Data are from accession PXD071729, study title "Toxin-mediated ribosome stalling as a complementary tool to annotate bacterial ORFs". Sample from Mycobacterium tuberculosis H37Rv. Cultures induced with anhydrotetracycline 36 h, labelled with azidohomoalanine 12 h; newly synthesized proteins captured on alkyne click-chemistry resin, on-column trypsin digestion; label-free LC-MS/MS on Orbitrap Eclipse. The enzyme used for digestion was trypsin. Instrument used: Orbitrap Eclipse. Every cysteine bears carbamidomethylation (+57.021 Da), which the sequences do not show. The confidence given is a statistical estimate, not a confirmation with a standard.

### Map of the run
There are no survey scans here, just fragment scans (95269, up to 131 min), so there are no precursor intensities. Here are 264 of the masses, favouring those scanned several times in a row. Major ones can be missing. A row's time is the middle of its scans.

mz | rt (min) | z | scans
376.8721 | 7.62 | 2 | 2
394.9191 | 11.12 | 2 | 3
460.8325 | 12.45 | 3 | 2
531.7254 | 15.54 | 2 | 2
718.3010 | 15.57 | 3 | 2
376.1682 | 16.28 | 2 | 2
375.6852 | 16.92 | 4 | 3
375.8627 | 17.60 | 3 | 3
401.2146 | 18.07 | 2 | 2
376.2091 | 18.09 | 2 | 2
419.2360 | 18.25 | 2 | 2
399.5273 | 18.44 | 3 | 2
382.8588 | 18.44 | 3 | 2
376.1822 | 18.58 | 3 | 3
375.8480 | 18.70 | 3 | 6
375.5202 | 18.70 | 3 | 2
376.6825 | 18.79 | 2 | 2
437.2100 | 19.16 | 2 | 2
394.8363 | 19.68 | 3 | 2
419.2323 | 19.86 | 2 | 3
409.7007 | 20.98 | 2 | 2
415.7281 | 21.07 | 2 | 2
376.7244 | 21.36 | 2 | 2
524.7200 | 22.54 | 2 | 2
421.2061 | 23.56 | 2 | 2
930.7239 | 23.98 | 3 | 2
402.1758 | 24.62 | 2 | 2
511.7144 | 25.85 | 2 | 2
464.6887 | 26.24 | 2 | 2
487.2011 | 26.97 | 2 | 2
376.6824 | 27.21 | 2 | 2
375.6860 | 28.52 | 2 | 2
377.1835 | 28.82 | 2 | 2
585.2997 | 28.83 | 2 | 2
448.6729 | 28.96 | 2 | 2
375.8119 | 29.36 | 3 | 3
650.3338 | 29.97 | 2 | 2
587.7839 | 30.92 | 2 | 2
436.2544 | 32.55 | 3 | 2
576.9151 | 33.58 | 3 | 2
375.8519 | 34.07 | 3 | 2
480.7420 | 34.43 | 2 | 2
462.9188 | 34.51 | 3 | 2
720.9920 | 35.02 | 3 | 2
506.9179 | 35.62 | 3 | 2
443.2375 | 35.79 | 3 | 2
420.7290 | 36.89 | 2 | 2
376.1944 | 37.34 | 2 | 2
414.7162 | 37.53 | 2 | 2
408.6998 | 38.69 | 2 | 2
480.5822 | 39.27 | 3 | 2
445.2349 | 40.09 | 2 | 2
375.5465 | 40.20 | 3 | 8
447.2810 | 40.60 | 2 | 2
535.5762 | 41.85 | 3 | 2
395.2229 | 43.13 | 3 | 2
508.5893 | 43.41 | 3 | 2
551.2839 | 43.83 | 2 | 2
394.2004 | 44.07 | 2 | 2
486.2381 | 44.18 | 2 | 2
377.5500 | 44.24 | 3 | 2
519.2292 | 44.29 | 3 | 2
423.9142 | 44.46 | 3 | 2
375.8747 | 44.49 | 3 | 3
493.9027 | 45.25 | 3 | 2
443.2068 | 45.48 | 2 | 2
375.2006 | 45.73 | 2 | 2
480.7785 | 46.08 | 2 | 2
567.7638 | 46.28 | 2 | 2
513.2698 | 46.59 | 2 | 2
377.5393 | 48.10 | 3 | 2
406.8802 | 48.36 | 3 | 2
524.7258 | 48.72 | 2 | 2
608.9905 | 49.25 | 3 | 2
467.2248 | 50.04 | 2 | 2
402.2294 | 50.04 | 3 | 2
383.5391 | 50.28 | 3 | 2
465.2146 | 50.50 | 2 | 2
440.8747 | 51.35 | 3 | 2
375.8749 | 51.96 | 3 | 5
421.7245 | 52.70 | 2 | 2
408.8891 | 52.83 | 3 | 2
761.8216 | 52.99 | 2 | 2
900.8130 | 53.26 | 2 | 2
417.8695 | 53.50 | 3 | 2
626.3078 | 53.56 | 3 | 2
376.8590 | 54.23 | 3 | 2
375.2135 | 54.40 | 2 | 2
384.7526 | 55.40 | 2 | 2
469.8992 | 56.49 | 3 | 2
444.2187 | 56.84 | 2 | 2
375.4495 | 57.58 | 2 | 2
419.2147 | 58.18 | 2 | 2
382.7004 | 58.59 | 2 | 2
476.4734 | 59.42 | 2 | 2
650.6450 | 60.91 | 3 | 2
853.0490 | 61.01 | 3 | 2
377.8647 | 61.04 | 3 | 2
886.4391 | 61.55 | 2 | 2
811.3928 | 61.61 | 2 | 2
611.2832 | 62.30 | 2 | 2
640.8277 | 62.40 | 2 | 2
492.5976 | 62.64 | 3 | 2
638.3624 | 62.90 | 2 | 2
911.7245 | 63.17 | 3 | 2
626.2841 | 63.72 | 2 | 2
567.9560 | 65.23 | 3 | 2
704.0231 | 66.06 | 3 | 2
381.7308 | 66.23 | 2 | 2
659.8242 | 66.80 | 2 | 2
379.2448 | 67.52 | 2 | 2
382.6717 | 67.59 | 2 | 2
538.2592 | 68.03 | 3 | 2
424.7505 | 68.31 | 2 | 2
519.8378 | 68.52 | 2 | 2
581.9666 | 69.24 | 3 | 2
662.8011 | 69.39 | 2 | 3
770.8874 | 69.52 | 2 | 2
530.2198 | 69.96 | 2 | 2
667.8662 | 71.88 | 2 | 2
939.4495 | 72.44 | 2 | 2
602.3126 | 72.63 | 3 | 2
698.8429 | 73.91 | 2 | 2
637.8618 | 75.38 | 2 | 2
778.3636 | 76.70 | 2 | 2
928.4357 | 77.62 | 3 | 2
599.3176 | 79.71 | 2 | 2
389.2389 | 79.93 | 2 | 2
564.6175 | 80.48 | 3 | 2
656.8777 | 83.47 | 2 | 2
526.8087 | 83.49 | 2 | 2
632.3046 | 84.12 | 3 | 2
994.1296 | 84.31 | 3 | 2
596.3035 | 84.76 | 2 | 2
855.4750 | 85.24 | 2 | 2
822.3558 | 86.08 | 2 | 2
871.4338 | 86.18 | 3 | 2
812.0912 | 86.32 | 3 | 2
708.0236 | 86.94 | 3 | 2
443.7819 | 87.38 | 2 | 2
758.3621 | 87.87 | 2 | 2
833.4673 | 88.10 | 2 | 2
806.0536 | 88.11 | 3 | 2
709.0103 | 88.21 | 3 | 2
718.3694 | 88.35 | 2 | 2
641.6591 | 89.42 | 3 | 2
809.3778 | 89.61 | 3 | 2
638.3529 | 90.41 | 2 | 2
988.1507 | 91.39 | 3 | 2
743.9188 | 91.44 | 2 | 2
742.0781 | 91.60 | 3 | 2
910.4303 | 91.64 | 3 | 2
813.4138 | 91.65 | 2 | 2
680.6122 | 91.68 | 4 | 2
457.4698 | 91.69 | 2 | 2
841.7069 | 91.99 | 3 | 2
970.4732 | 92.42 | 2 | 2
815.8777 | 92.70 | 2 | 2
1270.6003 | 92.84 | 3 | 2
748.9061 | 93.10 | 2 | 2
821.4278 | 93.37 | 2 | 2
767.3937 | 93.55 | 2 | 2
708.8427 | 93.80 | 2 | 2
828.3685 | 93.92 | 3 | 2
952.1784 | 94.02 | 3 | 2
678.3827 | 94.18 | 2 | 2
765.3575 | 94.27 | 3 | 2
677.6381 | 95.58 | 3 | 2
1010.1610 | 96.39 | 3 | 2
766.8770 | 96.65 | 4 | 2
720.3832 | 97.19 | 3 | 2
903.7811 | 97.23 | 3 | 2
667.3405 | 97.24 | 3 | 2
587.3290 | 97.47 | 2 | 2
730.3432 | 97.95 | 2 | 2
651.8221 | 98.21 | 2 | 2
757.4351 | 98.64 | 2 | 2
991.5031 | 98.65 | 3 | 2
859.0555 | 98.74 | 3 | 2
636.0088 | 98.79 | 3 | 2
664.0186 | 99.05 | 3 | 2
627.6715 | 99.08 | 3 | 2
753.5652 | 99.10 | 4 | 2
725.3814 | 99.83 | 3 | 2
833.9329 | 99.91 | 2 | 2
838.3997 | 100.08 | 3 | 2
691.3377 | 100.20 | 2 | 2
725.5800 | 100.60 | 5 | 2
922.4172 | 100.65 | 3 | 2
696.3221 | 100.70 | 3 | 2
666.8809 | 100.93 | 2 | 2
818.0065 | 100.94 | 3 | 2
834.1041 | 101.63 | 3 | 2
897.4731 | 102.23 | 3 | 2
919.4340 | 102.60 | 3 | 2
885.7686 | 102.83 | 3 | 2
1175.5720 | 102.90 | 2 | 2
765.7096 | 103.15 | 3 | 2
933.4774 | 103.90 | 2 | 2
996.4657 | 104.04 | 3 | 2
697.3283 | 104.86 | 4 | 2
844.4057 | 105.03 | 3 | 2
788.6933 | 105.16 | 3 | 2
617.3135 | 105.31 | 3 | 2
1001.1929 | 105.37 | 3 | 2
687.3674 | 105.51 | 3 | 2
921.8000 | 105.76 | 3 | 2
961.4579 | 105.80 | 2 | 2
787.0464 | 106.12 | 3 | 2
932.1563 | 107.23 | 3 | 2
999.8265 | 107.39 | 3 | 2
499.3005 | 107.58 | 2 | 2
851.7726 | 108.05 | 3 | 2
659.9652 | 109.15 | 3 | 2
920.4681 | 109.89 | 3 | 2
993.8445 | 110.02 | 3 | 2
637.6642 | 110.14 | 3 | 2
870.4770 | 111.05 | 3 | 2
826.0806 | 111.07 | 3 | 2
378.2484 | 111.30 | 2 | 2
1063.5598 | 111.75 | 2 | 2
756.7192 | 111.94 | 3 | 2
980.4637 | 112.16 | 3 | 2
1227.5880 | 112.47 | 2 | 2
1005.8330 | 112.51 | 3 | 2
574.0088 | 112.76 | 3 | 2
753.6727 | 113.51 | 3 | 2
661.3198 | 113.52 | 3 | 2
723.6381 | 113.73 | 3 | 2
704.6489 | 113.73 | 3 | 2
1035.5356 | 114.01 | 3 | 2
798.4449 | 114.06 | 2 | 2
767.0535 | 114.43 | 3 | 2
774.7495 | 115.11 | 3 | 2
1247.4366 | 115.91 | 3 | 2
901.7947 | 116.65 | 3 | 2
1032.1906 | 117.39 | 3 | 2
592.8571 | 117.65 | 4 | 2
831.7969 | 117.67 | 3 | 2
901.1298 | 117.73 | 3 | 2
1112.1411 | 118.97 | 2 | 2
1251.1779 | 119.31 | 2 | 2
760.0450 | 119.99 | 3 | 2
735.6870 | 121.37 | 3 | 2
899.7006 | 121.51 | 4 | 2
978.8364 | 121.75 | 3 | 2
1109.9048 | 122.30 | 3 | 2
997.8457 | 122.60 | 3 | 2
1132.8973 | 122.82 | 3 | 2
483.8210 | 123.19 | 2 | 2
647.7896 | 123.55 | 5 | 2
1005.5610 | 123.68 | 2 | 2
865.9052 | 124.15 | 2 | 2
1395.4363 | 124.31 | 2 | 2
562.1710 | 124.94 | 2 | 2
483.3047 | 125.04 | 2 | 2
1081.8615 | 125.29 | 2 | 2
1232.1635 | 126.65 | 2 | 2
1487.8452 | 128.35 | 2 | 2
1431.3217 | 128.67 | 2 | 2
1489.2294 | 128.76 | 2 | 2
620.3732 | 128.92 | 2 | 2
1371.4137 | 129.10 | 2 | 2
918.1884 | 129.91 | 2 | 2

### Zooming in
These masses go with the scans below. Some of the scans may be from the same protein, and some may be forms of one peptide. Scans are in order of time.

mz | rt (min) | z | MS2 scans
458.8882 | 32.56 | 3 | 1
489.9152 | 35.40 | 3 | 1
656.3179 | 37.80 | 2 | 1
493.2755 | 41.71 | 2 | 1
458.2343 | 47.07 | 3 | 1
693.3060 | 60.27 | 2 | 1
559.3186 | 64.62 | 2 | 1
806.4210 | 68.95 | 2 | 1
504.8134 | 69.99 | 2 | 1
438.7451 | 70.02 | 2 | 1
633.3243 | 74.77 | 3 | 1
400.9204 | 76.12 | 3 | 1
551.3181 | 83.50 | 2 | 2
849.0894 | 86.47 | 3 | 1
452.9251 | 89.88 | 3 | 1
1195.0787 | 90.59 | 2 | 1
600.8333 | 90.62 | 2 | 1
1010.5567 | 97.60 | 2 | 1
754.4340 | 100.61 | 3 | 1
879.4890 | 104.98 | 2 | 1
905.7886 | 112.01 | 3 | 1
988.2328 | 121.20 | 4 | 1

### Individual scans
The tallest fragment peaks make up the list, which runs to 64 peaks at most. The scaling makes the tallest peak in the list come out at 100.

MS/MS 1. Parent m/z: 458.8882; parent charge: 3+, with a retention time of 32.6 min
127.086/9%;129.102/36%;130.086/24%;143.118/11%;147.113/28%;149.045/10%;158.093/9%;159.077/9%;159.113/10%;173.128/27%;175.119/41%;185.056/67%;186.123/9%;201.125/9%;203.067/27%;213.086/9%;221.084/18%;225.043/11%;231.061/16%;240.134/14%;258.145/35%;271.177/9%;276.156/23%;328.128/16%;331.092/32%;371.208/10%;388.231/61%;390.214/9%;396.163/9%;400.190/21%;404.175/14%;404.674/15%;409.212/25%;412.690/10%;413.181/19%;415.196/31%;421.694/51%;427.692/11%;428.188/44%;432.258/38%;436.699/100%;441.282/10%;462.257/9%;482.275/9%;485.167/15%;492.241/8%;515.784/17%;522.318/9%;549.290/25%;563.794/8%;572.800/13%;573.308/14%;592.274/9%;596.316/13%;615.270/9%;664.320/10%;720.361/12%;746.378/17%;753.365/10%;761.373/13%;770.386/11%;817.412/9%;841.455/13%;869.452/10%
Plausible peptides:
1. DDNLRPN[Deamidated]SSVEK (very strong)
From: Probable acetyl-CoA acyltransferase FadA2 (3-ketoacyl-CoA thiolase) (Beta-ketothiolase) (fadA2, O86361)
Fragment annotation: 147.11 = y1+ +K, 276.16 = y2+ +E, 462.26 = y4+ +SV, 549.29 = y5+ +S, 664.32 = y6+ +N[Deamidated], 761.37 = y7+ +P, 515.78 = y9++ +LR, 572.80 = y10++ +N, 231.06 = b2+ +DD, 129.10 = y1-H2O+, 130.09 = y1-NH3+, 258.15 = y2-H2O+, 563.79 = y10-H2O++, 203.07 = a2+

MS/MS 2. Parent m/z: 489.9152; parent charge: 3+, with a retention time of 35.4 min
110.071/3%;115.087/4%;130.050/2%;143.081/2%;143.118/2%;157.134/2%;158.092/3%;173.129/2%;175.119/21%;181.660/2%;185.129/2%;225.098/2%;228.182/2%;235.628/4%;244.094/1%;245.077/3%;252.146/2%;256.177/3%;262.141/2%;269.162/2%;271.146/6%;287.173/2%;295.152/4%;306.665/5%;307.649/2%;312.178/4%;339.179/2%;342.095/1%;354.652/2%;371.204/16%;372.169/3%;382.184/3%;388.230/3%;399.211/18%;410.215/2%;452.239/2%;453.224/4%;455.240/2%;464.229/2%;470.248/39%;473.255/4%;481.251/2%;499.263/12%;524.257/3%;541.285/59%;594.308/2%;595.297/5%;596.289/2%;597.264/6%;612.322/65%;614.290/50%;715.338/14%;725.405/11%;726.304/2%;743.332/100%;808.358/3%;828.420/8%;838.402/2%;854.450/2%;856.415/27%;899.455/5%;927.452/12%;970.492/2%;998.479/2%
Plausible peptides:
1. RVDQDELAAASHR (very strong)
From: Probable acetyl-CoA acyltransferase FadA2 (3-ketoacyl-CoA thiolase) (Beta-ketothiolase) (fadA2, O86361)
Fragment annotation: 175.12 = y1+ +R, 312.18 = y2+ +H, 399.21 = y3+ +S, 470.25 = y4+ +A, 235.63 = y4++, 541.29 = y5+ +A, 271.15 = y5++, 612.32 = y6+ +A, 306.67 = y6++, 725.41 = y7+ +L, 854.45 = y8+ +E, 256.18 = b2+ +RV, 371.20 = b3+ +D, 499.26 = b4+ +Q, 614.29 = b5+ +D, 307.65 = b5++, 743.33 = b6+ +E, 372.17 = b6++, 856.42 = b7+ +L, 927.45 = b8+ +A, 464.23 = b8++, 158.09 = y1-NH3+, 295.15 = y2-NH3+, 382.18 = y3-NH3+, 452.24 = y4-H2O+, 453.22 = y4-NH3+, 524.26 = y5-NH3+, 262.14 = y5-H2O++, 594.31 = y6-H2O+, 595.30 = y6-NH3+, 481.25 = b4-H2O+, 597.26 = b5-NH3+, 726.30 = b6-NH3+, 838.40 = b7-H2O+, 228.18 = a2+, 715.34 = a6+, 828.42 = a7+, 899.46 = a8+, 115.09 = internal AA-CO, 143.08 = internal AA, 157.13 = internal LA-CO, 185.13 = internal LA, 225.10 = internal SH, 244.09 = internal DQ, 245.08 = internal DE, 110.07 = imm. H

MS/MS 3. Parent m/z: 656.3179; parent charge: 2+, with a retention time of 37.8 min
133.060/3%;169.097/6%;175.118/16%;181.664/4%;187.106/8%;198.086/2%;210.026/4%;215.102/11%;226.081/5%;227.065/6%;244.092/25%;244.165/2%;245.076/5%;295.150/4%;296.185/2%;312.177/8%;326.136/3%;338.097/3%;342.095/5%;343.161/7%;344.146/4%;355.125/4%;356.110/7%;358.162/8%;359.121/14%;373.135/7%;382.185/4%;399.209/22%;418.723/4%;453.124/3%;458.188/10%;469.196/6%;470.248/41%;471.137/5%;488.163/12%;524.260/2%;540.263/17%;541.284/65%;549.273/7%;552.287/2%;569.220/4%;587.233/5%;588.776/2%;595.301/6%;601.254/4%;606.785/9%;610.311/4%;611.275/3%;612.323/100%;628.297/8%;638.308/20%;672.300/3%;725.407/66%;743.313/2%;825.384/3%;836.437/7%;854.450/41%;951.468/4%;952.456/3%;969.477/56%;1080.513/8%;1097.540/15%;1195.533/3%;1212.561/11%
Relative to scan 2, the neutral mass is about 156.10 Da lighter. Recurring here: scan 2's y1+, y2+, y3+, y4+, y5+, y6+, y7+ and y8+. Shifted by that mass: that scan's b3+ to 215.10 (b2+ here), b4+ to 343.16 (b3+ here), b5+ to 458.19 (b4+ here), b6+ to 587.23 (b5+ here).
Plausible peptides:
1. VDQDELAAASHR (very strong)
From: Probable acetyl-CoA acyltransferase FadA2 (3-ketoacyl-CoA thiolase) (Beta-ketothiolase) (fadA2, O86361)
Fragment annotation: 175.12 = y1+ +R, 312.18 = y2+ +H, 399.21 = y3+ +S, 470.25 = y4+ +A, 541.28 = y5+ +A, 612.32 = y6+ +A, 725.41 = y7+ +L, 854.45 = y8+ +E, 969.48 = y9+ +D, 1097.54 = y10+ +Q, 549.27 = y10++, 1212.56 = y11+ +D, 606.79 = y11++, 215.10 = b2+ +VD, 343.16 = b3+ +Q, 458.19 = b4+ +D, 587.23 = b5+ +E, 295.15 = y2-NH3+, 382.19 = y3-NH3+, 524.26 = y5-NH3+, 595.30 = y6-NH3+, 836.44 = y8-H2O+, 418.72 = y8-H2O++, 951.47 = y9-H2O+, 952.46 = y9-NH3+, 1080.51 = y10-NH3+, 540.26 = y10-H2O++, 1195.53 = y11-NH3+, 326.14 = b3-NH3+, 569.22 = b5-H2O+, 187.11 = a2+, 227.07 = internal DE-H2O, 244.09 = internal DQ, 245.08 = internal DE, 355.13 = internal QDE-H2O, 358.16 = internal DEL, 359.12 = internal DQD, 373.14 = internal QDE, 488.16 = internal DQDE

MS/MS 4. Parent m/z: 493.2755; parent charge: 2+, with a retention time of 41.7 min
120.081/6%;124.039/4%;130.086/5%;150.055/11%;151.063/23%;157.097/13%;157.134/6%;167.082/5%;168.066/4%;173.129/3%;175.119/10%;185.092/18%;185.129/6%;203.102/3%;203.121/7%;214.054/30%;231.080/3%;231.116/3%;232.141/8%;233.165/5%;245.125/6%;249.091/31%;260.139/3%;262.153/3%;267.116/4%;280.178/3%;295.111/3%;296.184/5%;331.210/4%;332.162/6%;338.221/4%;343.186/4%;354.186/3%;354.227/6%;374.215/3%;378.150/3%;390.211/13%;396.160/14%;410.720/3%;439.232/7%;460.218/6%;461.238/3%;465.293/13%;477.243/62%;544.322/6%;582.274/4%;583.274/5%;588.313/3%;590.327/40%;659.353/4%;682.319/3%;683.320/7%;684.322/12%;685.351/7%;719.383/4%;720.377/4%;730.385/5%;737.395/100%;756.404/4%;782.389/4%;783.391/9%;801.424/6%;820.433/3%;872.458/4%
Plausible peptides:
1. IAAADGIAAGR (strong)
From: Probable acetyl-CoA acyltransferase FadA2 (3-ketoacyl-CoA thiolase) (Beta-ketothiolase) (fadA2, O86361)
Fragment annotation: 175.12 = y1+ +R, 232.14 = y2+ +G, 374.22 = y4+ +AA, 544.32 = y6+ +GI, 659.35 = y7+ +D, 730.39 = y8+ +A, 801.42 = y9+ +A, 872.46 = y10+ +A, 185.13 = b2+ +IA, 157.13 = a2+

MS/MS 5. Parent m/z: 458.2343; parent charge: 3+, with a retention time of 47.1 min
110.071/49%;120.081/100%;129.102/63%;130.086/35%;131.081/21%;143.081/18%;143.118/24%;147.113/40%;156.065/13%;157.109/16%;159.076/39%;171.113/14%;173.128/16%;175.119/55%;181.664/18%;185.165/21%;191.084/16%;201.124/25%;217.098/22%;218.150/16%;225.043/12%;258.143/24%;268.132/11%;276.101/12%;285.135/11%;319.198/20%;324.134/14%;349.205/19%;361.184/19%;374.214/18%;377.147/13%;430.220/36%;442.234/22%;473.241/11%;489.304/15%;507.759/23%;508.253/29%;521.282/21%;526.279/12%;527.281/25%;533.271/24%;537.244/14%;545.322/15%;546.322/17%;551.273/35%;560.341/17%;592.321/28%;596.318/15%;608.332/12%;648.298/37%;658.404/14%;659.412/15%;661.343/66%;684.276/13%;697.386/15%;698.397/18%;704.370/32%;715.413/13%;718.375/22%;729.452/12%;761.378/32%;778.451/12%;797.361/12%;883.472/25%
Plausible peptides:
1. TGLSMGEHAAVTAK (very strong)
From: Probable acetyl-CoA acyltransferase FadA2 (3-ketoacyl-CoA thiolase) (Beta-ketothiolase) (fadA2, O86361)
Fragment annotation: 147.11 = y1+ +K, 218.15 = y2+ +A, 319.20 = y3+ +T, 489.30 = y5+ +AV, 560.34 = y6+ +A, 349.21 = y7++ +H, 883.47 = y9+ +GE, 442.23 = y9++, 507.76 = y10++ +M, 551.27 = y11++ +S, 159.08 = b2+ +TG, 129.10 = y1-H2O+, 130.09 = y1-NH3+, 201.12 = y2-NH3+, 131.08 = a2+, 258.14 = internal GLS, 276.10 = internal SMG, 324.13 = internal GEH, 110.07 = imm. H

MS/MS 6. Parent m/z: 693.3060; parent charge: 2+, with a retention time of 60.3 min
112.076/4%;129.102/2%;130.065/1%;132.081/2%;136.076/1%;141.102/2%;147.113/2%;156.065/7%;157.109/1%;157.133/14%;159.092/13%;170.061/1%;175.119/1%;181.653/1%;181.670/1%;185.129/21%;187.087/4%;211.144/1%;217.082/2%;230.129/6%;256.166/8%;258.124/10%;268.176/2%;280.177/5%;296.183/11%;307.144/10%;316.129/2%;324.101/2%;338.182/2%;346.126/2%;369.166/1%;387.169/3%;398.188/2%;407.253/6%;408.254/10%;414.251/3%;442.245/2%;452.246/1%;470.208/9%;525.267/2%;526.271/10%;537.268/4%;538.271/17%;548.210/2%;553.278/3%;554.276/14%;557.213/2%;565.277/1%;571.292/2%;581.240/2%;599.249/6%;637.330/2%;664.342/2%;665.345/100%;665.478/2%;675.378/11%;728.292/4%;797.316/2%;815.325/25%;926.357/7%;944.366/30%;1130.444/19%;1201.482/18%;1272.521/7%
Plausible peptides:
1. LAAWESEEYCK (very strong)
From: Probable acetyl-CoA acyltransferase FadA2 (3-ketoacyl-CoA thiolase) (Beta-ketothiolase) (fadA2, O86361)
Fragment annotation: 147.11 = y1+ +K, 307.14 = y2+ +C, 470.21 = y3+ +Y, 599.25 = y4+ +E, 728.29 = y5+ +E, 815.33 = y6+ +S, 944.37 = y7+ +E, 1130.44 = y8+ +W, 1201.48 = y9+ +A, 1272.52 = y10+ +A, 185.13 = b2+ +LA, 256.17 = b3+ +A, 442.25 = b4+ +W, 571.29 = b5+ +E, 129.10 = y1-H2O+, 581.24 = y4-H2O+, 797.32 = y6-H2O+, 926.36 = y7-H2O+, 557.21 = y8-NH3++, 553.28 = b5-H2O+, 157.13 = a2+, 414.25 = a4+, 217.08 = internal ES, 230.13 = internal AW-CO, 258.12 = internal AW, 316.13 = internal WE, 324.10 = internal YC, 346.13 = internal ESE, 387.17 = internal AWE, 136.08 = imm. Y, 159.09 = imm. W

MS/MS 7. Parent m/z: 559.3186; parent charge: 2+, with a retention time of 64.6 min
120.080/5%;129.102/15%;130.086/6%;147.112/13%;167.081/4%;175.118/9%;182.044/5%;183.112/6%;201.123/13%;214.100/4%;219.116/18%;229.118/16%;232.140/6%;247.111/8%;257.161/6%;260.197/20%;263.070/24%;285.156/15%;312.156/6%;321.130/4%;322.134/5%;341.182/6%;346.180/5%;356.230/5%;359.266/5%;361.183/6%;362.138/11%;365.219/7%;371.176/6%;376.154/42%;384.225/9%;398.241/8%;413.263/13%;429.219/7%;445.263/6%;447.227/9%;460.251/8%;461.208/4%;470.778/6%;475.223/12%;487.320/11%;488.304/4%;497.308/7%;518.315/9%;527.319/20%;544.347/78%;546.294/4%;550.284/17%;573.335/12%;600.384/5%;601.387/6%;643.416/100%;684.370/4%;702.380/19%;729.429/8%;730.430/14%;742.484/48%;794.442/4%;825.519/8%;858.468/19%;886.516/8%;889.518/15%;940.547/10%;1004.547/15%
Plausible peptides:
1. LDM[Oxidation]VVGGAVLK (very strong)
From: Probable acetyl-CoA acyltransferase FadA2 (3-ketoacyl-CoA thiolase) (Beta-ketothiolase) (fadA2, O86361)
Fragment annotation: 147.11 = y1+ +K, 260.20 = y2+ +L, 359.27 = y3+ +V, 487.32 = y5+ +GA, 544.35 = y6+ +G, 643.42 = y7+ +V, 742.48 = y8+ +V, 889.52 = y9+ +M[Oxidation], 445.26 = y9++, 1004.55 = y10+ +D, 229.12 = b2+ +LD, 376.15 = b3+ +M[Oxidation], 475.22 = b4+ +V, 129.10 = y1-H2O+, 130.09 = y1-NH3+, 527.32 = y6-NH3+, 825.52 = y9-CH4SO+, 413.26 = y9-CH4SO++, 940.55 = y10-CH4SO+, 312.16 = b3-CH4SO+, 794.44 = b9-CH4SO+, 201.12 = a2+, 447.23 = a4+, 219.12 = internal M[Oxidation]V-CO, 247.11 = internal M[Oxidation]V, 263.07 = internal DM[Oxidation], 285.16 = internal VGGA, 346.18 = internal M[Oxidation]VV, 362.14 = internal DM[Oxidation]V, 461.21 = internal DM[Oxidation]VV
Likely also present: QMGVELVEGR [z=2] - 175.12 = y1+, 232.14 = y2+, 361.18 = y3+, 460.25 = y4+, 573.34 = y5+, 702.38 = y6+, 858.47 = y8+

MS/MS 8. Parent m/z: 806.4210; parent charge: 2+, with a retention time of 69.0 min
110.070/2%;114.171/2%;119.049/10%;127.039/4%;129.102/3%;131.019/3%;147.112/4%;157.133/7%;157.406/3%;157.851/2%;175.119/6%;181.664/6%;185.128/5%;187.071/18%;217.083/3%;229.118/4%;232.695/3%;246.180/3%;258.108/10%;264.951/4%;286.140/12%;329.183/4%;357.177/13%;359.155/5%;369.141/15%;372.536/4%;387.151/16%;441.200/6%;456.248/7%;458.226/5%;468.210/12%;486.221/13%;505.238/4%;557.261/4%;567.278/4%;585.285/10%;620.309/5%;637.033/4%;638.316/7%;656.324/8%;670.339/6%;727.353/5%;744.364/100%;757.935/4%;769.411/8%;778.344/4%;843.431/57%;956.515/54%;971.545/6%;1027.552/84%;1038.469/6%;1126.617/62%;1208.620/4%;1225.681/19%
Plausible peptides:
1. EAGEVVAIVPAAGSGER (very strong)
From: 2-C-methyl-D-erythritol 4-phosphate cytidylyltransferase (ispD, P9WKG9)
Fragment annotation: 175.12 = y1+ +R, 505.24 = y5+, 744.36 = y8+ +PAA, 843.43 = y9+ +V, 956.52 = y10+ +I, 1027.55 = y11+ +A, 1126.62 = y12+ +V, 1225.68 = y13+ +V, 258.11 = b3+ +EAG, 387.15 = b4+ +E, 486.22 = b5+ +V, 585.29 = b6+ +V, 656.32 = b7+ +A, 769.41 = b8+ +I, 369.14 = b4-H2O+, 468.21 = b5-H2O+, 567.28 = b6-H2O+, 638.32 = b7-H2O+, 359.16 = a4+, 458.23 = a5+, 157.13 = internal AI-CO, 185.13 = internal AI, 187.07 = internal GE, 229.12 = internal EV, 286.14 = internal GEV, 357.18 = internal AGEV

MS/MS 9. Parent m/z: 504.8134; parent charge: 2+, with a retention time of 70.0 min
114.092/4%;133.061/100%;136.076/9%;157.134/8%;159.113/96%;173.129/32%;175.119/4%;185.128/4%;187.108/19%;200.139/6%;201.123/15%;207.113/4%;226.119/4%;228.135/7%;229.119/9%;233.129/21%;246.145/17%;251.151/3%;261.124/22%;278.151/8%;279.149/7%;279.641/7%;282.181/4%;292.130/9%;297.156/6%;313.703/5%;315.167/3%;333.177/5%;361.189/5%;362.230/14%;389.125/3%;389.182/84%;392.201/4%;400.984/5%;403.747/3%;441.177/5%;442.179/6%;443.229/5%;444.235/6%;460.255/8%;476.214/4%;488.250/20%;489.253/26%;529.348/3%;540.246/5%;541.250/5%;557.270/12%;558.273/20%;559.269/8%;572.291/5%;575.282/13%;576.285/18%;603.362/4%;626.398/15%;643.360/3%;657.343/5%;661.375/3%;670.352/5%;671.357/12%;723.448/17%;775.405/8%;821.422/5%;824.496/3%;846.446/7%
Plausible peptides:
1. ALTPPALVAR (strong)
From: 2-C-methyl-D-erythritol 4-phosphate cytidylyltransferase (ispD, P9WKG9)
Fragment annotation: 175.12 = y1+ +R, 529.35 = y5+, 626.40 = y6+ +P, 313.70 = y6++, 723.45 = y7+ +P, 362.23 = y7++, 824.50 = y8+ +T, 185.13 = b2+ +AL, 403.75 = y8-H2O++, 157.13 = a2+
Likely also present: YAGDLAFPR [z=2] - 292.13 = b3+, 603.36 = y5+, 775.41 = y7+, 846.45 = y8+

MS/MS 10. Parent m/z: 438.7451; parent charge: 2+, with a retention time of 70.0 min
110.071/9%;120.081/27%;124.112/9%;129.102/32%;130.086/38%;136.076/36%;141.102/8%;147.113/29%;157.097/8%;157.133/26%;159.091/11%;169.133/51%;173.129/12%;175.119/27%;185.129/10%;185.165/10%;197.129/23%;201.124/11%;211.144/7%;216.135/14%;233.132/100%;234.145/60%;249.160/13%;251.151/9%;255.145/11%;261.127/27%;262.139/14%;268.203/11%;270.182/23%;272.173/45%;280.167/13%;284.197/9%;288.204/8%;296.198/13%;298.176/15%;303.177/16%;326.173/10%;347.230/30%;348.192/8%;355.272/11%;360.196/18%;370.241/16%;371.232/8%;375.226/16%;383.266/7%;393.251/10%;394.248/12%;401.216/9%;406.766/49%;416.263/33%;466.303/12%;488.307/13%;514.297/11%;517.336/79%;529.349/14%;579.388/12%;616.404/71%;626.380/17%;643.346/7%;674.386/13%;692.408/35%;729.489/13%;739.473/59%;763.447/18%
Plausible peptides:
1. TTWILDK (strong)
From: Ribonuclease VapC17 (vapC17, P9WF95)
Fragment annotation: 147.11 = y1+ +K, 262.14 = y2+ +D, 375.23 = y3+ +L, 488.31 = y4+ +I, 674.39 = y5+ +W, 129.10 = y1-H2O+, 130.09 = y1-NH3+, 159.09 = imm. W

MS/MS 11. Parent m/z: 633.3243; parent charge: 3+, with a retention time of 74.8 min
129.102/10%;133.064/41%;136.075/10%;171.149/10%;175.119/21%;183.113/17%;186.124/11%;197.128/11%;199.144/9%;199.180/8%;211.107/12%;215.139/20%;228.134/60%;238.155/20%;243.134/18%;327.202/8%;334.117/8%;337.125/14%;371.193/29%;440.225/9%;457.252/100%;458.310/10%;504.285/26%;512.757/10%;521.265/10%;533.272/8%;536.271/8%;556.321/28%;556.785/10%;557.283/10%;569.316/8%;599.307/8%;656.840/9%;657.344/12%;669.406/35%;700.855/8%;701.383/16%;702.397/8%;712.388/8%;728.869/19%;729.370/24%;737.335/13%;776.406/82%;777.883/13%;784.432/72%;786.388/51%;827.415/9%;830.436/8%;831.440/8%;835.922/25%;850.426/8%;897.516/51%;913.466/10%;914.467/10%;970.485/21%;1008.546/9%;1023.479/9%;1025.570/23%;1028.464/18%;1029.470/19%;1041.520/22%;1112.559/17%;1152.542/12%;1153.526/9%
Plausible peptides:
1. LNVN[Deamidated]GSSLAAGHPFAATGGR (strong)
From: Probable acetyl-CoA acyltransferase FadA2 (3-ketoacyl-CoA thiolase) (Beta-ketothiolase) (fadA2, O86361)
Fragment annotation: 175.12 = y1+ +R, 776.41 = y8+, 913.47 = y9+ +H, 970.49 = y10+ +G, 1041.52 = y11+ +A, 521.27 = y11++, 1112.56 = y12+ +A, 556.79 = y12++, 656.84 = y14++ +SL, 728.87 = y16++ +GS, 835.92 = y18++ +VN[Deamidated], 228.13 = b2+ +LN, 327.20 = b3+ +V, 512.76 = y11-NH3++, 211.11 = b2-NH3+, 557.28 = y12++ isotope, 657.34 = y14++ isotope, 729.37 = y16++ isotope, 914.47 = y9+ isotope

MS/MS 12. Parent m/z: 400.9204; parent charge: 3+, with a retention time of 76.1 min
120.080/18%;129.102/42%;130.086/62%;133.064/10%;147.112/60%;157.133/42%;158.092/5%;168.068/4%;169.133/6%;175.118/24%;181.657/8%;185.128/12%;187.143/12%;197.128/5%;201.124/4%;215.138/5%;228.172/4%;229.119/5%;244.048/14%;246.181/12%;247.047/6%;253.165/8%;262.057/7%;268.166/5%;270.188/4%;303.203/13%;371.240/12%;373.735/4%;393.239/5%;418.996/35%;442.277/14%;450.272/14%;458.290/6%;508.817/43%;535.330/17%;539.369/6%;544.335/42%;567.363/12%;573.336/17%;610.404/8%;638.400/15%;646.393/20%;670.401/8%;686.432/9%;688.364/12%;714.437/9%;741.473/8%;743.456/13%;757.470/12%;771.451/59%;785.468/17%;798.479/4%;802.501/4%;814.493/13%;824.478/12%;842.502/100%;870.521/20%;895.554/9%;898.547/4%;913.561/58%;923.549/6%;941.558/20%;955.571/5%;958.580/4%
Plausible peptides:
1. LATLRPVFGVK (very strong)
From: Probable acetyl-CoA acyltransferase FadA2 (3-ketoacyl-CoA thiolase) (Beta-ketothiolase) (fadA2, O86361)
Fragment annotation: 147.11 = y1+ +K, 246.18 = y2+ +V, 303.20 = y3+ +G, 450.27 = y4+ +F, 646.39 = y6+ +PV, 802.50 = y7+ +R, 458.29 = y8++ +L, 508.82 = y9++ +T, 544.34 = y10++ +A, 185.13 = b2+ +LA, 898.55 = b8+, 955.57 = b9+ +G, 129.10 = y1-H2O+, 130.09 = y1-NH3+, 228.17 = y2-H2O+, 785.47 = y7-NH3+, 393.24 = y7-NH3++, 535.33 = y10-H2O++, 268.17 = b3-H2O+, 157.13 = a2+, 371.24 = internal TLR, 442.28 = internal ATLR, 120.08 = imm. F

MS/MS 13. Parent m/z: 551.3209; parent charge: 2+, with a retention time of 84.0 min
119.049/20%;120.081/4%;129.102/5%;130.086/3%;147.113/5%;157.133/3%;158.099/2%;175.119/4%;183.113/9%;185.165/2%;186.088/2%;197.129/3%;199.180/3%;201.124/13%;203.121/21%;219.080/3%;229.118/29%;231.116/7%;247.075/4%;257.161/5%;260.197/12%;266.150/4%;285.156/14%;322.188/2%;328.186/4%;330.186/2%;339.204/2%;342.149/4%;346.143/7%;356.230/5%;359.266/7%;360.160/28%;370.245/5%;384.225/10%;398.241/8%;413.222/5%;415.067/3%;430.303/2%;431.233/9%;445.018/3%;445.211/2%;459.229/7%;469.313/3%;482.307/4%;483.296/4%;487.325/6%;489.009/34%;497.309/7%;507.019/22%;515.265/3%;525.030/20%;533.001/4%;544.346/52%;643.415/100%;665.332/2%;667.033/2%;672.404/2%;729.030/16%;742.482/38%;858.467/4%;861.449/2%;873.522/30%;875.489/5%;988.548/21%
Against scan 7, this peptide measures about 16.00 Da lighter. Recurring here: scan 7's b2+, y1+, y2+, y3+, y5+, y6+, y7+ and y8+. Shifted by that mass: that scan's b3+ to 360.16, b4+ to 459.23, y9+ to 873.52, y10+ to 988.55.
Plausible peptides:
1. LDMVVGGAVLK (very strong)
From: Probable acetyl-CoA acyltransferase FadA2 (3-ketoacyl-CoA thiolase) (Beta-ketothiolase) (fadA2, O86361)
Fragment annotation: 147.11 = y1+ +K, 260.20 = y2+ +L, 359.27 = y3+ +V, 430.30 = y4+ +A, 487.33 = y5+ +G, 544.35 = y6+ +G, 643.42 = y7+ +V, 742.48 = y8+ +V, 873.52 = y9+ +M, 988.55 = y10+ +D, 229.12 = b2+ +LD, 360.16 = b3+ +M, 459.23 = b4+ +V, 129.10 = y1-H2O+, 130.09 = y1-NH3+, 342.15 = b3-H2O+, 201.12 = a2+, 431.23 = a4+, 186.09 = internal GGA, 203.12 = internal MV-CO, 219.08 = internal DM-CO, 231.12 = internal MV, 247.08 = internal DM, 285.16 = internal VGGA, 330.19 = internal MVV, 346.14 = internal DMV, 445.21 = internal DMVV

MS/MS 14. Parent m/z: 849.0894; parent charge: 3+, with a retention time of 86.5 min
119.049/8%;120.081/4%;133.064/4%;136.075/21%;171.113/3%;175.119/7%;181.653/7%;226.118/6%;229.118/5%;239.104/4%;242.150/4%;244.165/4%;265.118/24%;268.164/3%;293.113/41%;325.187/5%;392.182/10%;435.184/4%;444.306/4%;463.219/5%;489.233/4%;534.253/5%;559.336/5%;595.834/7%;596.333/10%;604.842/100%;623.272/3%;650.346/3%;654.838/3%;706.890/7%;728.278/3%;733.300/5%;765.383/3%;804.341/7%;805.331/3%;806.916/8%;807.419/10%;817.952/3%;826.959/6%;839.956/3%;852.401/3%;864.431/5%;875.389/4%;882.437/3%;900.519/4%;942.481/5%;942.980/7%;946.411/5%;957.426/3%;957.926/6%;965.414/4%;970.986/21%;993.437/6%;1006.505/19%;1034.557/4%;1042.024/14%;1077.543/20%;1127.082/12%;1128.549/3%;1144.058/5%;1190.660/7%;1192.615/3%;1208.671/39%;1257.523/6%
Plausible peptides:
1. YEVAAAGGVDTTSDPPIGLGDDLRR (very strong)
From: Probable acetyl-CoA acyltransferase FadA2 (3-ketoacyl-CoA thiolase) (Beta-ketothiolase) (fadA2, O86361)
Fragment annotation: 175.12 = y1+ +R, 444.31 = y3+ +LR, 559.34 = y4+ +D, 1208.67 = y11+, 604.84 = y11++, 806.92 = y15++, 864.43 = y16++ +D, 942.48 = y18++ +GV, 970.99 = y19++ +G, 1006.51 = y20++ +A, 1042.02 = y21++ +A, 1077.54 = y22++ +A, 1127.08 = y23++ +V, 293.11 = b2+ +YE, 392.18 = b3+ +V, 463.22 = b4+ +A, 534.25 = b5+ +A, 1190.66 = y11-H2O+, 595.83 = y11-H2O++, 596.33 = y11-NH3++, 265.12 = a2+, 171.11 = internal VA, 229.12 = internal EV, 242.15 = internal VAA, 268.16 = internal PIG, 136.08 = imm. Y, 807.42 = y15++ isotope, 942.98 = y18++ isotope

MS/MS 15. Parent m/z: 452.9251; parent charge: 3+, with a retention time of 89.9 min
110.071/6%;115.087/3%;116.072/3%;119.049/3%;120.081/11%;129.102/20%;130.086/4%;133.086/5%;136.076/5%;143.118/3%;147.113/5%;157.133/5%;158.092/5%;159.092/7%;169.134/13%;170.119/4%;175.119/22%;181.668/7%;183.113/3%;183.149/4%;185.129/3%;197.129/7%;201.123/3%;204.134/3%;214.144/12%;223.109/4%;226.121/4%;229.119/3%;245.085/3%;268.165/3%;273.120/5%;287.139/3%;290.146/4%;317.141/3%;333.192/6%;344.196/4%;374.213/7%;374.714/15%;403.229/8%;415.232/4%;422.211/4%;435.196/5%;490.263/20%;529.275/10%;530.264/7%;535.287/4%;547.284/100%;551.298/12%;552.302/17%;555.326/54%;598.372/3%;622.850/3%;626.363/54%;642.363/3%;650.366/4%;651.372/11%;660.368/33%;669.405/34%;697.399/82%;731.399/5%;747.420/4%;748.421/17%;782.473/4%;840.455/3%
Plausible peptides:
1. RLGLDAALGSIDR (very strong)
From: Probable acetyl-CoA acyltransferase FadA2 (3-ketoacyl-CoA thiolase) (Beta-ketothiolase) (fadA2, O86361)
Fragment annotation: 175.12 = y1+ +R, 290.15 = y2+ +D, 403.23 = y3+ +I, 490.26 = y4+ +S, 547.28 = y5+ +G, 660.37 = y6+ +L, 731.40 = y7+ +A, 555.33 = b5+, 626.36 = b6+ +A, 697.40 = b7+ +A, 158.09 = y1-NH3+, 273.12 = y2-NH3+, 529.28 = y5-H2O+, 642.36 = y6-H2O+, 535.29 = y11-H2O++, 669.41 = a7+, 157.13 = internal AL-CO, 183.11 = internal SI-H2O, 185.13 = internal AL, 201.12 = internal SI, 229.12 = internal LD

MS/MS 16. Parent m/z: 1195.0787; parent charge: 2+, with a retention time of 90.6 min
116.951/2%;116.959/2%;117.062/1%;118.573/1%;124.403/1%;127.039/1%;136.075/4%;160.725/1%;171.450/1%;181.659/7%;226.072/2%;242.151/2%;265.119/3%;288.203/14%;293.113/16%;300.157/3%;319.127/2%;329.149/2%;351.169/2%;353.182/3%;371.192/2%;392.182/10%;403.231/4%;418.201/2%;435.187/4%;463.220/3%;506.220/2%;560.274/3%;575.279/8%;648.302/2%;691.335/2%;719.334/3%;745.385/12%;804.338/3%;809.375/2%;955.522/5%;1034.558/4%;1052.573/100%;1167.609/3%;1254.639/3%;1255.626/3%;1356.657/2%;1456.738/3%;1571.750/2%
Relative to scan 14, the neutral mass is about 156.10 Da lighter. Recurring here: that scan's b2+, b3+ and b4+. Moved by the same mass: scan 14's y3+ to 288.20 (y2+ here), y4+ to 403.23 (y3+ here), y11+ to 1052.57 (y10+ here).
Plausible peptides:
1. YEVAAAGGVDTTSDPPIGLGDDLR (very strong)
From: Probable acetyl-CoA acyltransferase FadA2 (3-ketoacyl-CoA thiolase) (Beta-ketothiolase) (fadA2, O86361)
Fragment annotation: 288.20 = y2+ +LR, 403.23 = y3+ +D, 575.28 = y5+ +GD, 745.39 = y7+ +GL, 955.52 = y9+ +PI, 1052.57 = y10+ +P, 1167.61 = y11+ +D, 1254.64 = y12+ +S, 1456.74 = y14+ +TT, 1571.75 = y15+ +D, 293.11 = b2+ +YE, 392.18 = b3+ +V, 463.22 = b4+ +A, 719.33 = b8+, 1034.56 = y10-H2O+, 265.12 = a2+, 242.15 = internal VAA, 300.16 = internal EVA, 371.19 = internal EVAA, 136.08 = imm. Y

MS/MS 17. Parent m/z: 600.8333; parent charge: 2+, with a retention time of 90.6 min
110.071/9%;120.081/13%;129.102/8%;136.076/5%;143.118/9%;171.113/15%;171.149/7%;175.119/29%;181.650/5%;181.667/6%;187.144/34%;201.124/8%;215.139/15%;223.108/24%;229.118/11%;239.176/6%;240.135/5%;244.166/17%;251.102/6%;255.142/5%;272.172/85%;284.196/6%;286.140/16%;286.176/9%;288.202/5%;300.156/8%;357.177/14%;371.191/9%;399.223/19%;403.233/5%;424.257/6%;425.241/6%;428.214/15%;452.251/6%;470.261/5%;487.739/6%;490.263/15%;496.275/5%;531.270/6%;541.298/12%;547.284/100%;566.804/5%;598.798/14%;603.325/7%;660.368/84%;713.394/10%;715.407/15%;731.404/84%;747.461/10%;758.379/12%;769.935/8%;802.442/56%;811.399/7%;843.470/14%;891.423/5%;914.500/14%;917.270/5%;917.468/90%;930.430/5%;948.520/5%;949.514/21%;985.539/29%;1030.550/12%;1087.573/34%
Compared with scan 15, this peptide measures about 156.10 Da lighter. Recurring here: scan 15's y1+, y3+, y4+, y5+, y6+ and y7+. Moved by the same mass: scan 15's b5+ to 399.22 (b4+ here), b6+ to 470.26 (b5+ here), b7+ to 541.30 (b6+ here).
Plausible peptides:
1. LGLDAALGSIDR (very strong)
From: Probable acetyl-CoA acyltransferase FadA2 (3-ketoacyl-CoA thiolase) (Beta-ketothiolase) (fadA2, O86361)
Fragment annotation: 175.12 = y1+ +R, 403.23 = y3+ +ID, 490.26 = y4+ +S, 547.28 = y5+ +G, 660.37 = y6+ +L, 731.40 = y7+ +A, 802.44 = y8+ +A, 917.47 = y9+ +D, 1030.55 = y10+ +L, 1087.57 = y11+ +G, 171.11 = b2+ +LG, 284.20 = b3+ +L, 399.22 = b4+ +D, 470.26 = b5+ +A, 541.30 = b6+ +A, 713.39 = y7-H2O+, 452.25 = b5-H2O+, 143.12 = a2+, 201.12 = internal SI, 229.12 = internal LD, 286.14 = internal GLD, 300.16 = internal LDA, 357.18 = internal GLDA, 371.19 = internal LDAA
Likely also present: TLAAQLANELR [z=2] - 215.14 = b2+, 286.18 = b3+, 288.20 = y2+, 715.41 = y6+, 843.47 = y7+, 914.50 = y8+, 985.54 = y9+

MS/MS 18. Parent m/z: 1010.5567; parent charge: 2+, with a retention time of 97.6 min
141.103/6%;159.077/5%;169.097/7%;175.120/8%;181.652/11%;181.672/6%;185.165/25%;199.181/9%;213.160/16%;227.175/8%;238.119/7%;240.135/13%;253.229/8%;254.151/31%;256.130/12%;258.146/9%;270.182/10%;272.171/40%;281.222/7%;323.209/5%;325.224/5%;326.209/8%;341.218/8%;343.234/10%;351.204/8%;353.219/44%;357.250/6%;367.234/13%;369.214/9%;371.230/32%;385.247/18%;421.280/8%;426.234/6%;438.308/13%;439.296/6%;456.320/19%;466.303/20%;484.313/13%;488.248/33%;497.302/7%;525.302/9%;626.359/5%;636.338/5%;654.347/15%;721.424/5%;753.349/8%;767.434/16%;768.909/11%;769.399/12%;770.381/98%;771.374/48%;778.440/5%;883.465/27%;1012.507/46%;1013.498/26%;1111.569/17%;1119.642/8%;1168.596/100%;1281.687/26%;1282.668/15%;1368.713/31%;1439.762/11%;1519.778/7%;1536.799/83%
Plausible peptides:
1. LVGTLPASLGVEIPANSEPR (very strong)
From: Probable acetyl-CoA acyltransferase FadA2 (3-ketoacyl-CoA thiolase) (Beta-ketothiolase) (fadA2, O86361)
Fragment annotation: 175.12 = y1+ +R, 272.17 = y2+ +P, 488.25 = y4+ +SE, 770.38 = y7+ +PAN, 883.47 = y8+ +I, 1012.51 = y9+ +E, 1111.57 = y10+ +V, 1168.60 = y11+ +G, 1281.69 = y12+ +L, 1368.71 = y13+ +S, 1439.76 = y14+ +A, 1536.80 = y15+ +P, 768.91 = y15++, 213.16 = b2+ +LV, 270.18 = b3+ +G, 371.23 = b4+ +T, 484.31 = b5+ +L, 753.35 = y7-NH3+, 1519.78 = y15-NH3+, 353.22 = b4-H2O+, 466.30 = b5-H2O+, 721.42 = b8-H2O+, 1119.64 = b12-H2O+, 185.17 = a2+, 343.23 = a4+, 456.32 = a5+, 141.10 = internal PA-CO, 159.08 = internal GT, 169.10 = internal PA, 238.12 = internal PAS-H2O, 240.14 = internal VGT-H2O, 256.13 = internal PAS, 258.15 = internal VGT, 369.21 = internal GTLP, 426.23 = internal PASLG, 525.30 = internal PASLGV

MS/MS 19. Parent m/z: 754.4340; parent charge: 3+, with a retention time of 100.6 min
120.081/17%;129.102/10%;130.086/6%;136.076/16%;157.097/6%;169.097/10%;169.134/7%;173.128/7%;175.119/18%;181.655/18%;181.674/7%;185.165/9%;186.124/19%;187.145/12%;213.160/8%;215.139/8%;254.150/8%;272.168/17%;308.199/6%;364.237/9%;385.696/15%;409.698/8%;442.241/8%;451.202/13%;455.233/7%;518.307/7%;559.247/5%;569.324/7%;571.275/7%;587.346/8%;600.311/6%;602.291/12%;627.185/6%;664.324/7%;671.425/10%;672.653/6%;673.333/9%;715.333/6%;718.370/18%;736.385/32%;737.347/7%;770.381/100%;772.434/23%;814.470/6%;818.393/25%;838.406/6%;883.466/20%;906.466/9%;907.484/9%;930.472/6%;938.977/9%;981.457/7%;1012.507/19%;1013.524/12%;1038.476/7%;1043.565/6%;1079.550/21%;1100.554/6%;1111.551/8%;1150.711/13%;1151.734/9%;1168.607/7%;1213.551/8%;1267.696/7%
Relative to scan 18, the neutral mass is about 241.18 Da heavier. Recurring here: that scan's y1+, y2+, y7+, y8+, y9+ and y11+.
Plausible peptides:
1. LKLVGTLPASLGVEIPANSEPR (strong)
From: Probable acetyl-CoA acyltransferase FadA2 (3-ketoacyl-CoA thiolase) (Beta-ketothiolase) (fadA2, O86361)
Fragment annotation: 175.12 = y1+ +R, 272.17 = y2+ +P, 602.29 = y5+ +NSE, 673.33 = y6+ +A, 770.38 = y7+ +P, 385.70 = y7++, 883.47 = y8+ +I, 442.24 = y8++, 1012.51 = y9+ +E, 1168.61 = y11+ +GV, 1150.71 = b12+, 169.13 = b3-H2O++
Likely also present: LHLPPLPTTTIGSYPQTSAIR [z=3] - 364.24 = b3+, 671.43 = b6+, 772.43 = y7+, 1079.55 = y10+

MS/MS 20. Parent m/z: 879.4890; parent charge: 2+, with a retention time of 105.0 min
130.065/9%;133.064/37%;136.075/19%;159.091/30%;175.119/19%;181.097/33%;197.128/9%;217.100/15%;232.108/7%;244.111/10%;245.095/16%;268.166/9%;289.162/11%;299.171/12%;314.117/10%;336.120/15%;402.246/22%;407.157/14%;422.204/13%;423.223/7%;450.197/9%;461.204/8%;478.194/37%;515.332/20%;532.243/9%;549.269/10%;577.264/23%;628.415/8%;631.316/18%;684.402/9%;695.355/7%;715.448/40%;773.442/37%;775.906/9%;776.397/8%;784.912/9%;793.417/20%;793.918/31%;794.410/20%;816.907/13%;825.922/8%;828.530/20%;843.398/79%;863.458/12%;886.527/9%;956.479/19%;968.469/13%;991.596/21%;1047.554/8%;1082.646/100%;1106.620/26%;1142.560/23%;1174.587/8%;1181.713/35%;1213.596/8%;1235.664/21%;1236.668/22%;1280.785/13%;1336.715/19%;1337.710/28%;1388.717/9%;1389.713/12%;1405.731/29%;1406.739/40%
Plausible peptides:
1. DGYAAVVPVLPLSDTIK (strong)
From: 2-C-methyl-D-erythritol 4-phosphate cytidylyltransferase (ispD, P9WKG9)
Fragment annotation: 773.44 = y7+, 886.53 = y8+ +L, 1082.65 = y10+ +PV, 1181.71 = y11+ +V, 1280.79 = y12+ +V, 336.12 = b3+ +DGY, 407.16 = b4+ +A, 478.19 = b5+ +A, 577.26 = b6+ +V, 450.20 = a5+, 549.27 = a6+, 136.08 = imm. Y

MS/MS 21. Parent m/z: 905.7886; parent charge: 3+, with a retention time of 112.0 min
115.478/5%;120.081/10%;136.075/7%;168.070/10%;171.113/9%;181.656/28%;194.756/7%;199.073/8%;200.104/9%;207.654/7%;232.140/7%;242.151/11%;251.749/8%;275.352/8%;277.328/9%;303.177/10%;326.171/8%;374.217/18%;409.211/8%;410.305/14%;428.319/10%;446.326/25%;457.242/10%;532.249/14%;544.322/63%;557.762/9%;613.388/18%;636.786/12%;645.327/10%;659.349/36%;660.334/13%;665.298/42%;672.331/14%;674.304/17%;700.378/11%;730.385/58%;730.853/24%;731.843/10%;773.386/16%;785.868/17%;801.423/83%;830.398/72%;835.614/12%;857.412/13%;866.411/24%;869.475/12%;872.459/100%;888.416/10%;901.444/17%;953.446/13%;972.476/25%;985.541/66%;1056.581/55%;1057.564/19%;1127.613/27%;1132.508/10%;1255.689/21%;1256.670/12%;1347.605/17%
Relative to scan 4, this peptide measures about 1729.81 Da heavier. Shared peaks include that scan's y2+, y4+, y6+, y7+, y8+, y9+ and y10+.
Plausible peptides:
1. TPAFDLQQACGTGLQAAIAAADGIAAGR (very strong)
From: Probable acetyl-CoA acyltransferase FadA2 (3-ketoacyl-CoA thiolase) (Beta-ketothiolase) (fadA2, O86361)
Fragment annotation: 232.14 = y2+ +GR, 303.18 = y3+ +A, 374.22 = y4+ +A, 544.32 = y6+ +GI, 659.35 = y7+ +D, 730.39 = y8+ +A, 801.42 = y9+ +A, 872.46 = y10+ +A, 985.54 = y11+ +I, 1056.58 = y12+ +A, 1127.61 = y13+ +A, 1255.69 = y14+ +Q, 532.25 = b5+, 645.33 = b6+ +L, 773.39 = b7+ +Q, 901.44 = b8+ +Q, 972.48 = b9+ +A, 1132.51 = b10+ +C, 1347.61 = b13+ +GTG, 171.11 = a2+, 242.15 = a3+, 200.10 = internal QA, 120.08 = imm. F

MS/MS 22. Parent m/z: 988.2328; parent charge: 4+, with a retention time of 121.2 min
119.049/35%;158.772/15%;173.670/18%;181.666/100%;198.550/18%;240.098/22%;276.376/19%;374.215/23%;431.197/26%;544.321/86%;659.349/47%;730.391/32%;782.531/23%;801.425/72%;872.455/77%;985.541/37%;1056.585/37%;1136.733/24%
Against scan 21, the neutral mass is about 1234.56 Da heavier. Shared peaks include scan 21's y4+, y6+, y7+, y8+, y9+, y10+, y11+ and y12+.
Plausible peptides:
1. ECVLGSELSPYTPAFDLQQACGTGLQAAIAAADGIAAGR (weak)
From: Probable acetyl-CoA acyltransferase FadA2 (3-ketoacyl-CoA thiolase) (Beta-ketothiolase) (fadA2, O86361), if the peptide is right
Fragment annotation: 374.22 = y4+, 544.32 = y6+ +GI, 659.35 = y7+ +D, 730.39 = y8+ +A, 801.43 = y9+ +A, 872.46 = y10+ +A, 985.54 = y11+ +I, 1056.59 = y12+ +A, 431.20 = internal PAFD

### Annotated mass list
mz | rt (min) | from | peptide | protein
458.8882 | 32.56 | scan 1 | DDNLRPN[Deamidated]SSVEK | fadA2
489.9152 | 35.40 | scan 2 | RVDQDELAAASHR | fadA2
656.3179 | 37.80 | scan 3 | VDQDELAAASHR | fadA2
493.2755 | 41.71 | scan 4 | IAAADGIAAGR | fadA2
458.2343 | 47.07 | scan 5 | TGLSMGEHAAVTAK | fadA2
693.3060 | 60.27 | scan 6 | LAAWESEEYCK | fadA2
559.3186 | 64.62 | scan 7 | LDM[Oxidation]VVGGAVLK | fadA2
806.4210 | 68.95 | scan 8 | EAGEVVAIVPAAGSGER | ispD
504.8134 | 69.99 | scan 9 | ALTPPALVAR | ispD
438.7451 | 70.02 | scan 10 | TTWILDK | vapC17
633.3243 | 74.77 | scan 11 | LNVN[Deamidated]GSSLAAGHPFAATGGR | fadA2
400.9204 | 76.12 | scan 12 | LATLRPVFGVK | fadA2
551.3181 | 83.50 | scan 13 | LDMVVGGAVLK | fadA2
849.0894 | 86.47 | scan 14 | YEVAAAGGVDTTSDPPIGLGDDLRR | fadA2
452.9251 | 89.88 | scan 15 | RLGLDAALGSIDR | fadA2
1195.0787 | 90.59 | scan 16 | YEVAAAGGVDTTSDPPIGLGDDLR | fadA2
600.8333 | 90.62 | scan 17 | LGLDAALGSIDR | fadA2
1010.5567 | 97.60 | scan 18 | LVGTLPASLGVEIPANSEPR | fadA2
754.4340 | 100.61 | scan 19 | LKLVGTLPASLGVEIPANSEPR | fadA2
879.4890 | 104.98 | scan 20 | DGYAAVVPVLPLSDTIK | ispD
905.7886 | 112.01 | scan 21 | TPAFDLQQACGTGLQAAIAAADGIAAGR | fadA2
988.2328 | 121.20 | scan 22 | ECVLGSELSPYTPAFDLQQACGTGLQAAIAAADGIAAGR (uncertain) | fadA2, if the peptide is right

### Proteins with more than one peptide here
- Scans 1, 2, 3, 4, 5, 6, 7, 11, 12, 13, 14, 15, 16, 17, 18, 19 and 21: 16 peptides of Probable acetyl-CoA acyltransferase FadA2 (3-ketoacyl-CoA thiolase) (Beta-ketothiolase) (fadA2, O86361). These scans cover residues 59-69, 90-142, 157-192, 198-210, 234-256, 352-362, 364-376 and 379-398 of its 440 residues. Scan 22 may belong here too.
- Scans 8, 9 and 20: 3 peptides of 2-C-methyl-D-erythritol 4-phosphate cytidylyltransferase (ispD, P9WKG9). These scans cover residues 4-20, 111-120 and 127-143 of its 231 residues.